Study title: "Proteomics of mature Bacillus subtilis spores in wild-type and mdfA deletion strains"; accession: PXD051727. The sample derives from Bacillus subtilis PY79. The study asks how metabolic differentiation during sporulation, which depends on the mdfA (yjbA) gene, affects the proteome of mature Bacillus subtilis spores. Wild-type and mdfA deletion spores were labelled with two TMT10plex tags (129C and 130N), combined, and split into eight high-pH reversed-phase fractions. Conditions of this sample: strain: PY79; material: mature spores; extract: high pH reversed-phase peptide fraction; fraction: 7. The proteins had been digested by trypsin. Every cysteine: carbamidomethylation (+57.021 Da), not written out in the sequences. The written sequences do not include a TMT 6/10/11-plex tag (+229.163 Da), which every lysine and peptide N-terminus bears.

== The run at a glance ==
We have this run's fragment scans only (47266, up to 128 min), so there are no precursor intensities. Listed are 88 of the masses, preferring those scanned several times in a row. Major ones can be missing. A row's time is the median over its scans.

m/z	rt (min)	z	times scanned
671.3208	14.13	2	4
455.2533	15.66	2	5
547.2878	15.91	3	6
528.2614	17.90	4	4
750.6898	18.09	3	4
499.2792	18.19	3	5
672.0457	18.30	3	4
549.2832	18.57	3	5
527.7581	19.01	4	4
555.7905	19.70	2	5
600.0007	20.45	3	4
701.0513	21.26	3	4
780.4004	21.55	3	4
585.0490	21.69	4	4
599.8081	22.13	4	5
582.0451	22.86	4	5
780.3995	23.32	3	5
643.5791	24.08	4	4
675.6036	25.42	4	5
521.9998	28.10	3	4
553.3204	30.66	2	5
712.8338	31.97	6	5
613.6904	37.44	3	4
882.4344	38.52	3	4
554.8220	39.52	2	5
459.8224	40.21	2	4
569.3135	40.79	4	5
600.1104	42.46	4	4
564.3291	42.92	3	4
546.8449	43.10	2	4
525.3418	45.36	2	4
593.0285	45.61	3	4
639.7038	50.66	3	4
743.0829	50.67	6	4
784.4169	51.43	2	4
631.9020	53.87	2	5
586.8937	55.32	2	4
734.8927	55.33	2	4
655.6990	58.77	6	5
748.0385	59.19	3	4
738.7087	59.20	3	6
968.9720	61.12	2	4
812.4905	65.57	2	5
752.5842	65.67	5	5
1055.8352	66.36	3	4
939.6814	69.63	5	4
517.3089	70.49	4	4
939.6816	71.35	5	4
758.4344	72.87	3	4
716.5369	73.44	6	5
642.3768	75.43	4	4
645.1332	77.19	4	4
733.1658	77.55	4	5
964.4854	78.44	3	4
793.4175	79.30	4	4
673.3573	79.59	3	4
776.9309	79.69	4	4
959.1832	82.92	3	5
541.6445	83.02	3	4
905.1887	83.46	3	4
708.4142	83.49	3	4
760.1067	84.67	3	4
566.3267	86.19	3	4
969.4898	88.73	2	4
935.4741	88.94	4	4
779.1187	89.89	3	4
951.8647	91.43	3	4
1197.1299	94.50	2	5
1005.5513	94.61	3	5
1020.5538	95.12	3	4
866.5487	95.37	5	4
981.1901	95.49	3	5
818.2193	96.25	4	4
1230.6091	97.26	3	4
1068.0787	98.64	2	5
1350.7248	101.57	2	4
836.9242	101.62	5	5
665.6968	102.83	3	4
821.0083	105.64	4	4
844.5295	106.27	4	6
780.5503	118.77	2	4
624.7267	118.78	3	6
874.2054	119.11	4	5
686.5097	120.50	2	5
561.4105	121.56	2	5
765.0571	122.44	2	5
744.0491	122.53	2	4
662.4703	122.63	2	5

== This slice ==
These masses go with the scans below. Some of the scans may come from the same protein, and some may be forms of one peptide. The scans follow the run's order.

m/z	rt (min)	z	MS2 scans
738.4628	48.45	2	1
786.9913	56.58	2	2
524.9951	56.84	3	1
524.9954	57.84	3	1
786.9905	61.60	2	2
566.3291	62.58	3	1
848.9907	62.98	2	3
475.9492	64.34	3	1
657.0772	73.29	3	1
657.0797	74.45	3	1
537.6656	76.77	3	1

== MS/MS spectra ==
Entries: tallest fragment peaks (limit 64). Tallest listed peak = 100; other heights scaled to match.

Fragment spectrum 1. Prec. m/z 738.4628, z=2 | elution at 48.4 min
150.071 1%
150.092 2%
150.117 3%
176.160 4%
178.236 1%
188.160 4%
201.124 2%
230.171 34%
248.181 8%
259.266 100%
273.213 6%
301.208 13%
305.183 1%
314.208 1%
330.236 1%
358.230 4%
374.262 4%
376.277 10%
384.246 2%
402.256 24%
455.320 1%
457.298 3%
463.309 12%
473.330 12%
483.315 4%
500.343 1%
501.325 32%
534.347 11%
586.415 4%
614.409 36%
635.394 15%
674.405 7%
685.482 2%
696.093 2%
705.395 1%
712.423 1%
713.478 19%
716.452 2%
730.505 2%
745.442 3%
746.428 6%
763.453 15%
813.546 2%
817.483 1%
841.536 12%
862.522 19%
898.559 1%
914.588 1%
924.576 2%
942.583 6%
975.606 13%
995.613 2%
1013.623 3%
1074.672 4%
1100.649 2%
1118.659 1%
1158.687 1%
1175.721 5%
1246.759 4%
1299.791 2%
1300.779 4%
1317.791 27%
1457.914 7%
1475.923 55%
Best match: ATVLVQTASK
Est. probability: 0.99
Next best: none found
What each peak is: 376.28 (y1), 463.31 (y2), 534.35 (y3), 635.39 (y4), 763.45 (y5), 862.52 (y6), 975.61 (y7), 1074.67 (y8), 1175.72 (y9), 301.21 (b1), 402.26 (b2), 501.33 (b3), 614.41 (b4), 713.48 (b5), 841.54 (b6), 942.58 (b7), 1013.62 (b8), 1100.65 (b9), 745.44 (y5-H2O), 746.43 (y5-NH3), 1158.69 (y9-NH3), 384.25 (b2-H2O), 483.32 (b3-H2O), 924.58 (b7-H2O), 995.61 (b8-H2O), 273.21 (a1), 374.26 (a2), 473.33 (a3), 586.42 (a4), 685.48 (a5), 813.55 (a6), 914.59 (a7), 1475.92 (precursor), 201.12 (internal TV), 314.21 (internal TVL), 230.17 (intact tag)

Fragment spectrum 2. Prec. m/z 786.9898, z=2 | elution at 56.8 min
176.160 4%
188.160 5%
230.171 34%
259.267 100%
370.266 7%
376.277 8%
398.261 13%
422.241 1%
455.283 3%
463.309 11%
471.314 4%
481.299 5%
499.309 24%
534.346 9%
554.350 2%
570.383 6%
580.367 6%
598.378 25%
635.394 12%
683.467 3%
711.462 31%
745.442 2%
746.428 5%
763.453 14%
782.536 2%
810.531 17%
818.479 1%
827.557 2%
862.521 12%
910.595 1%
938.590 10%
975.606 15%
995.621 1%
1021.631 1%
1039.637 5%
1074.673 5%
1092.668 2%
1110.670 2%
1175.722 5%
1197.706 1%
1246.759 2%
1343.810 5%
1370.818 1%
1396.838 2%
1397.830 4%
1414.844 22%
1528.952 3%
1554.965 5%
Compared with scan 1, this peptide measures about 97.05 Da heavier. The peaks in common include that scan's y2, y3, y4, y5, y6, y7, y8 and y9. Shifted by that mass: that scan's b1 to 398.26 (b2 here), b2 to 499.31 (b3 here), b3 to 598.38 (b4 here), b4 to 711.46 (b5 here), b5 to 810.53 (b6 here).
Best match: PATVLVQTASK
Est. probability: 0.99
Next best: none found
What each peak is: 376.28 (y1), 463.31 (y2), 534.35 (y3), 635.39 (y4), 763.45 (y5), 862.52 (y6), 975.61 (y7), 1074.67 (y8), 1175.72 (y9), 1246.76 (y10), 398.26 (b2), 499.31 (b3), 598.38 (b4), 711.46 (b5), 810.53 (b6), 938.59 (b7), 1039.64 (b8), 1110.67 (b9), 1197.71 (b10), 745.44 (y5-H2O), 746.43 (y5-NH3), 481.30 (b3-H2O), 580.37 (b4-H2O), 1021.63 (b8-H2O), 1092.67 (b9-H2O), 370.27 (a2), 471.31 (a3), 570.38 (a4), 683.47 (a5), 782.54 (a6), 910.60 (a7), 230.17 (intact tag)

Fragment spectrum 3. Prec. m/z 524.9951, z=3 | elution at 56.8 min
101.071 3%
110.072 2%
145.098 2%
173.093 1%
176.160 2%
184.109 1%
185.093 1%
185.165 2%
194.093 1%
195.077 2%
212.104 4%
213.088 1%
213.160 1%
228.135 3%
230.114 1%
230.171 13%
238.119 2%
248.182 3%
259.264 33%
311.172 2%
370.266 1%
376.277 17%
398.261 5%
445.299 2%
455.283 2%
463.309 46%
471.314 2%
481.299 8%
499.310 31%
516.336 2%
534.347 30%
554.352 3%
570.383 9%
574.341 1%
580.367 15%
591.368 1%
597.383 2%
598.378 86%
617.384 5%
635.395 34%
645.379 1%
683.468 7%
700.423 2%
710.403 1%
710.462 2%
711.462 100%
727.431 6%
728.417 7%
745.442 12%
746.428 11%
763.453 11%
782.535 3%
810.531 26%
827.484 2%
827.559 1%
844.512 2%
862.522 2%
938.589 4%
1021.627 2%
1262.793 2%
Same neutral mass as scan 2, in a different charge state and at about the same time. Shared peaks include that scan's b6, b7, y1, y2, y3, y4, y5 and y6.
Best match: PATVLVQTASK
Est. probability: 0.99
Next best: none found
What each peak is: 376.28 (y1), 463.31 (y2), 534.35 (y3), 635.40 (y4), 763.45 (y5), 862.52 (y6), 398.26 (b2), 499.31 (b3), 598.38 (b4), 711.46 (b5), 810.53 (b6), 938.59 (b7), 445.30 (y2-H2O), 516.34 (y3-H2O), 617.38 (y4-H2O), 745.44 (y5-H2O), 746.43 (y5-NH3), 844.51 (y6-H2O), 481.30 (b3-H2O), 580.37 (b4-H2O), 1021.63 (b8-H2O), 370.27 (a2), 471.31 (a3), 570.38 (a4), 683.47 (a5), 782.54 (a6), 145.10 (internal AT-CO), 173.09 (internal AT), 185.17 (internal VL-CO), 212.10 (internal QT-H2O), 213.16 (internal VL), 228.14 (internal VQ), 230.11 (internal QT), 101.07 (immonium Q), 230.17 (intact tag)

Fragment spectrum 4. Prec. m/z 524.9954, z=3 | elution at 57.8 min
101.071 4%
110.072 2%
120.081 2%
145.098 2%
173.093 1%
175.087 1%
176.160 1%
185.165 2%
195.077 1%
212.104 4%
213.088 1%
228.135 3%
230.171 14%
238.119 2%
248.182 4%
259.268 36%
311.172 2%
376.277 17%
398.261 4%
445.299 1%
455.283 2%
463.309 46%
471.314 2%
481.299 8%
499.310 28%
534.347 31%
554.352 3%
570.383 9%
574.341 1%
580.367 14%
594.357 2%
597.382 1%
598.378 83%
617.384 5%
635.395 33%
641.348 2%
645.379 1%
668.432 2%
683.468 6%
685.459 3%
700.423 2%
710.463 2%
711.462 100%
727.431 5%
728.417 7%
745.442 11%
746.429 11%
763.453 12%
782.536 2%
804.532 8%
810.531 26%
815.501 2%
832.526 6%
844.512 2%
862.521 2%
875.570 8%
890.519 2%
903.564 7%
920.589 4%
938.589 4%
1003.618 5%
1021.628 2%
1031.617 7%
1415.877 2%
Same neutral mass as scan 2, in a different charge state. Shared peaks include scan 2's b6, b7, y1, y2, y3, y4, y5 and y6.
Best match: PATVLVQTASK
Est. probability: 0.99
Next best: none found
What each peak is: 376.28 (y1), 463.31 (y2), 534.35 (y3), 635.40 (y4), 763.45 (y5), 862.52 (y6), 398.26 (b2), 499.31 (b3), 598.38 (b4), 711.46 (b5), 810.53 (b6), 938.59 (b7), 445.30 (y2-H2O), 617.38 (y4-H2O), 745.44 (y5-H2O), 746.43 (y5-NH3), 844.51 (y6-H2O), 481.30 (b3-H2O), 580.37 (b4-H2O), 1021.63 (b8-H2O), 471.31 (a3), 570.38 (a4), 683.47 (a5), 782.54 (a6), 145.10 (internal AT-CO), 173.09 (internal AT), 228.14 (internal VQ), 101.07 (immonium Q), 230.17 (intact tag)

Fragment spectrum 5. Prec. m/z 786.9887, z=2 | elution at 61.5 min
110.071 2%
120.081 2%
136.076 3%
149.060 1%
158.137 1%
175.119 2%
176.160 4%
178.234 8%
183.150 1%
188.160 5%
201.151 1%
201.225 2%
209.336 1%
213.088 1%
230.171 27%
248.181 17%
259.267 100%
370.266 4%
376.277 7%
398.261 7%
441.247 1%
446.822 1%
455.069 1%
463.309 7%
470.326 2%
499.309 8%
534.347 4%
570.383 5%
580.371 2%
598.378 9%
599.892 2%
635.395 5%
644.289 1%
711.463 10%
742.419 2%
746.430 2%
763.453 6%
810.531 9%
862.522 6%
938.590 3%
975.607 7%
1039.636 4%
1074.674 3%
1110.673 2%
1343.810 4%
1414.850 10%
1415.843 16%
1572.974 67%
Same neutral mass as scan 3, in a different charge state, but 5 min later. Recurring here: that scan's b6, b7, y1, y2, y3, y4, y5 and y6.
Best match: PATVLVQTASK
Est. probability: 0.99
Next best: none found
What each peak is: 376.28 (y1), 463.31 (y2), 534.35 (y3), 635.40 (y4), 763.45 (y5), 862.52 (y6), 975.61 (y7), 1074.67 (y8), 398.26 (b2), 499.31 (b3), 598.38 (b4), 711.46 (b5), 810.53 (b6), 938.59 (b7), 1039.64 (b8), 1110.67 (b9), 746.43 (y5-NH3), 580.37 (b4-H2O), 370.27 (a2), 570.38 (a4), 1572.97 (precursor), 230.17 (intact tag)

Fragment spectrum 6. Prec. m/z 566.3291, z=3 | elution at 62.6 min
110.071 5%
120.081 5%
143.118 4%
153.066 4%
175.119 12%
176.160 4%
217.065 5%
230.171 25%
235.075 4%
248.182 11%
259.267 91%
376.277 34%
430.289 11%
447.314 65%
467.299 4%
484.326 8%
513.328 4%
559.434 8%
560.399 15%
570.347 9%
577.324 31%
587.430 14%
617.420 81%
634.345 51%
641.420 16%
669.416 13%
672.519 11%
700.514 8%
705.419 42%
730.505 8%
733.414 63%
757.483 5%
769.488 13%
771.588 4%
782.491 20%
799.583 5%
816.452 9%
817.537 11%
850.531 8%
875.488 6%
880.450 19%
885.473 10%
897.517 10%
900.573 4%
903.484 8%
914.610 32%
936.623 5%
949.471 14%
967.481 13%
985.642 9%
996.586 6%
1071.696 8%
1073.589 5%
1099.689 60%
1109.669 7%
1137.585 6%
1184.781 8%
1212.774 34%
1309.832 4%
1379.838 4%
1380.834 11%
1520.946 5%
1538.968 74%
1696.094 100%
Best match: SIM[Oxidation]GVM[Oxidation]SLGIAK
Est. probability: 0.99
Next best: none found
What each peak is: 376.28 (y1), 447.31 (y2), 560.40 (y3), 617.42 (y4), 730.51 (y5), 817.54 (y6), 430.29 (b2), 577.32 (b3), 634.35 (b4), 733.41 (b5), 880.45 (b6), 967.48 (b7), 1137.59 (b9), 900.57 (y7-CH4SO), 513.33 (b3-CH4SO), 570.35 (b4-CH4SO), 669.42 (b5-CH4SO), 816.45 (b6-CH4SO), 903.48 (b7-CH4SO), 949.47 (b7-H2O), 1073.59 (b9-CH4SO), 705.42 (a5), 230.17 (intact tag)

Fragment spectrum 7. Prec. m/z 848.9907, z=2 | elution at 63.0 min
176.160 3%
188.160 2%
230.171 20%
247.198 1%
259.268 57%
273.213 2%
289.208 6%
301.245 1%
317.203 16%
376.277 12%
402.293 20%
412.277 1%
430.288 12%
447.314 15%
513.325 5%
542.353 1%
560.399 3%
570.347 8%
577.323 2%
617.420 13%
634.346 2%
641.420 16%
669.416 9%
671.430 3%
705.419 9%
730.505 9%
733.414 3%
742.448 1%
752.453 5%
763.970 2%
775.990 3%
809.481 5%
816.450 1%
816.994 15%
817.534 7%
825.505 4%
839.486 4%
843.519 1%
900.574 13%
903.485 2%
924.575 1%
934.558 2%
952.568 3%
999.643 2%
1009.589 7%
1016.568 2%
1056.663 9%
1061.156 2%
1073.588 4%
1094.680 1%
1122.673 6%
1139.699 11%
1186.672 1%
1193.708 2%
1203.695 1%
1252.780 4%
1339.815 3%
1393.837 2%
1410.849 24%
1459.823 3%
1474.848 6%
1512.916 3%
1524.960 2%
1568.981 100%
Same neutral mass as scan 6, in a different charge state and at about the same time. Shared peaks include that scan's b4, b5, y1, y2, y3, y4, y5 and y6.
Best match: SIM[Oxidation]GVM[Oxidation]SLGIAK
Est. probability: 0.99
Next best: none found
What each peak is: 376.28 (y1), 447.31 (y2), 560.40 (y3), 617.42 (y4), 730.51 (y5), 817.53 (y6), 317.20 (b1), 430.29 (b2), 577.32 (b3), 634.35 (b4), 733.41 (b5), 900.57 (y7-CH4SO), 999.64 (y8-CH4SO), 1056.66 (y9-CH4SO), 1203.70 (y10-CH4SO), 412.28 (b2-H2O), 513.33 (b3-CH4SO), 570.35 (b4-CH4SO), 669.42 (b5-CH4SO), 816.45 (b6-CH4SO), 903.49 (b7-CH4SO), 1016.57 (b8-CH4SO), 1073.59 (b9-CH4SO), 1186.67 (b10-CH4SO), 289.21 (a1), 402.29 (a2), 705.42 (a5), 816.99 (precursor-CH4SO 2+), 230.17 (intact tag)

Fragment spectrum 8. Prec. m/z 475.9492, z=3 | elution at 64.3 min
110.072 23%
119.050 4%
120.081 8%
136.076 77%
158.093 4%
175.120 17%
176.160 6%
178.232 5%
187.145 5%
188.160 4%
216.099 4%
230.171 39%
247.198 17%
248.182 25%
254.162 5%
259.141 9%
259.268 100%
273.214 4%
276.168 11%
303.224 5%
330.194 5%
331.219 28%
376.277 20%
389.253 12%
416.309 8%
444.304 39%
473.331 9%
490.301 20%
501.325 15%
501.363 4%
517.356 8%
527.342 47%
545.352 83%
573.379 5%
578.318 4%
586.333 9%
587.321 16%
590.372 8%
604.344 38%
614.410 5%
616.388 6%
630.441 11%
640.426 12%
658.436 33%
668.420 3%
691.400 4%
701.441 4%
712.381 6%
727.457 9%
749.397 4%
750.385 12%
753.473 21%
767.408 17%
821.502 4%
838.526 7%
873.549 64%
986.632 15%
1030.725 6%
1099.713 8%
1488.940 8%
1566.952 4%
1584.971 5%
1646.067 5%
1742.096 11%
Best match: TITLYNTLTR with an M+1 precursor
Est. probability: 0.99
Next best: none found
What each peak is: 175.12 (y1), 276.17 (y2), 389.25 (y3), 490.30 (y4), 604.34 (y5), 767.41 (y6), 331.22 (b1), 444.30 (b2), 545.35 (b3), 658.44 (b4), 821.50 (b5), 158.09 (y1-NH3), 259.14 (y2-NH3), 586.33 (y5-H2O), 587.32 (y5-NH3), 749.40 (y6-H2O), 750.39 (y6-NH3), 527.34 (b3-H2O), 640.43 (b4-H2O), 303.22 (a1), 416.31 (a2), 517.36 (a3), 630.44 (a4), 216.10 (internal NT), 136.08 (immonium Y), 230.17 (intact tag)

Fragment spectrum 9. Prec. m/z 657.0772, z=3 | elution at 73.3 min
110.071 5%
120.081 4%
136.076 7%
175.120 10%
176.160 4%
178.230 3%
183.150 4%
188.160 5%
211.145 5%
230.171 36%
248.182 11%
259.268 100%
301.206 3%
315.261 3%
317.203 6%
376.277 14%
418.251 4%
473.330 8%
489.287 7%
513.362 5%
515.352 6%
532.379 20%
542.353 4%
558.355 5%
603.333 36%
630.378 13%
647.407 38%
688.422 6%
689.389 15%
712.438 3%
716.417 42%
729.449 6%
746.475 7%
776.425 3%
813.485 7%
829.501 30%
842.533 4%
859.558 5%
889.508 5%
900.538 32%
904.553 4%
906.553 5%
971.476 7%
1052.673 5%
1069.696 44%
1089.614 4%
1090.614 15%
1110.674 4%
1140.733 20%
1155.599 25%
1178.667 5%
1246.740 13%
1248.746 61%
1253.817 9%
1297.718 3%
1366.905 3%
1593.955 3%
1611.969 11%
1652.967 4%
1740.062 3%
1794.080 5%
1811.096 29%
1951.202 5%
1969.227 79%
Best match: STANLLAPIIVN[Deamidated]RK
Est. probability: 0.99
Next best: none found
What each peak is: 376.28 (y1), 532.38 (y2), 647.41 (y3), 746.48 (y4), 859.56 (y5), 1069.70 (y7), 1140.73 (y8), 1253.82 (y9), 1366.91 (y10), 317.20 (b1), 418.25 (b2), 489.29 (b3), 603.33 (b4), 716.42 (b5), 829.50 (b6), 900.54 (b7), 1110.67 (b9), 1593.96 (b13), 515.35 (y2-NH3), 630.38 (y3-NH3), 729.45 (y4-NH3), 842.53 (y5-NH3), 1052.67 (y7-NH3), 688.42 (a5), 1969.23 (precursor), 183.15 (internal PI-CO), 211.15 (internal PI), 230.17 (intact tag)

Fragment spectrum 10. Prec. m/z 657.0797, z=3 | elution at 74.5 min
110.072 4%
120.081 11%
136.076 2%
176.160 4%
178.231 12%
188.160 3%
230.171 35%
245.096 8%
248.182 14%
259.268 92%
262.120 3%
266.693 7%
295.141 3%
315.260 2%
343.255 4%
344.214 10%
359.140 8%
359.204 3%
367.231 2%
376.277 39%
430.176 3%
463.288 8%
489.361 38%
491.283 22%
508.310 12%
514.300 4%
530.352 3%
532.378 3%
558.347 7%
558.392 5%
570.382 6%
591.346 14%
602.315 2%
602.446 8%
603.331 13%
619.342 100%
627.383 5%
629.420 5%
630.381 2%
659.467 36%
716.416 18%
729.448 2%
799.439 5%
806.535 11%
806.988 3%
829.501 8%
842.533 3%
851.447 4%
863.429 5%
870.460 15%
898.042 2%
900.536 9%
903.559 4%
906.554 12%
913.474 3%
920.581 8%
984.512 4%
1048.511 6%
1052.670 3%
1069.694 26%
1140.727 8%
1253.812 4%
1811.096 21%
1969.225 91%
The same precursor as scan 9. Shared peaks include scan 9's b5, b6, b7, y1, y2, y7, y8 and y9.
Best match: STANLLAPIIVN[Deamidated]RK
Est. probability: 0.80
Next best: none found
What each peak is: 376.28 (y1), 532.38 (y2), 266.69 (y2 2+), 1069.69 (y7), 1140.73 (y8), 1253.81 (y9), 603.33 (b4), 716.42 (b5), 829.50 (b6), 900.54 (b7), 630.38 (y3-NH3), 729.45 (y4-NH3), 842.53 (y5-NH3), 1052.67 (y7-NH3), 1969.23 (precursor), 230.17 (intact tag)

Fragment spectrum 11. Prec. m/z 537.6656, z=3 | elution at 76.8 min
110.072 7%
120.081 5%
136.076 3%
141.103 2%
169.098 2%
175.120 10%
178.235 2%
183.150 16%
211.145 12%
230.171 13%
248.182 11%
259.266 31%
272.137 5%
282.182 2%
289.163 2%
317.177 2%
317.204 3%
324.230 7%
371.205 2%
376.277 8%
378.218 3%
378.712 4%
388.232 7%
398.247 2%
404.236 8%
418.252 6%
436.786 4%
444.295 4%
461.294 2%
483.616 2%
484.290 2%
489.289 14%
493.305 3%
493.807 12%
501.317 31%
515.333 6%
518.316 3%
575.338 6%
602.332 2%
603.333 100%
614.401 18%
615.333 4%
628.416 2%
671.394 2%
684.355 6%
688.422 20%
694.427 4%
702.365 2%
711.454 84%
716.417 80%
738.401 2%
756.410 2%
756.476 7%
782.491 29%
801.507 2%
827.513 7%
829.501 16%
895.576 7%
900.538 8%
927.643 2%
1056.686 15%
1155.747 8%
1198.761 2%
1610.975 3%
Relative to scan 9, this peptide measures about 358.23 Da lighter. The peaks in common include that scan's b1, b2, b3, b4, b5, b6 and b7. Shifted by that mass: that scan's y4 to 388.23 (y3 here), y5 to 501.32 (y4 here), y7 to 711.45 (y6 here), y8 to 782.49 (y7 here), y9 to 895.58 (y8 here).
Best match: STANLLAPIIVNR
Est. probability: 0.99
Next best: none found
What each peak is: 175.12 (y1), 289.16 (y2), 388.23 (y3), 501.32 (y4), 614.40 (y5), 711.45 (y6), 782.49 (y7), 895.58 (y8), 317.20 (b1), 418.25 (b2), 489.29 (b3), 603.33 (b4), 716.42 (b5), 829.50 (b6), 900.54 (b7), 272.14 (y2-NH3), 371.21 (y3-NH3), 484.29 (y4-NH3), 694.43 (y6-NH3), 461.29 (a3), 575.34 (a4), 688.42 (a5), 801.51 (a6), 141.10 (internal AP-CO), 169.10 (internal AP), 183.15 (internal PI-CO), 211.15 (internal PI), 282.18 (internal LAP), 324.23 (internal PII), 230.17 (intact tag)

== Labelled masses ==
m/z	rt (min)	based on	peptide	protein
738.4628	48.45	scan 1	ATVLVQTASK	ptsH
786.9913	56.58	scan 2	PATVLVQTASK	ptsH
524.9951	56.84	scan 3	PATVLVQTASK	ptsH
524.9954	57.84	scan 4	PATVLVQTASK	ptsH
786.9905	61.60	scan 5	PATVLVQTASK	ptsH
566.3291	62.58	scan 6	SIM[Oxidation]GVM[Oxidation]SLGIAK	ptsH
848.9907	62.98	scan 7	SIM[Oxidation]GVM[Oxidation]SLGIAK	ptsH
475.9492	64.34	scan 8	TITLYNTLTR with an M+1 precursor	cysS
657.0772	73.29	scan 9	STANLLAPIIVN[Deamidated]RK	fliW
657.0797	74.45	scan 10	STANLLAPIIVN[Deamidated]RK (uncertain)	fliW, if the peptide is right
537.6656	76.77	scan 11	STANLLAPIIVNR	fliW

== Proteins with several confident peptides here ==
- Scans 1, 2, 3, 4, 5, 6 and 7: 3 peptides of Phosphocarrier protein HPr (ptsH, P08877). These scans cover residues 18-28 and 46-57 of its 88 residues.
- Scans 9 and 11: 2 peptides of Flagellar assembly factor FliW (fliW, P96503). These scans cover residues 105-118 of its 143 residues. Scan 10 may belong here too.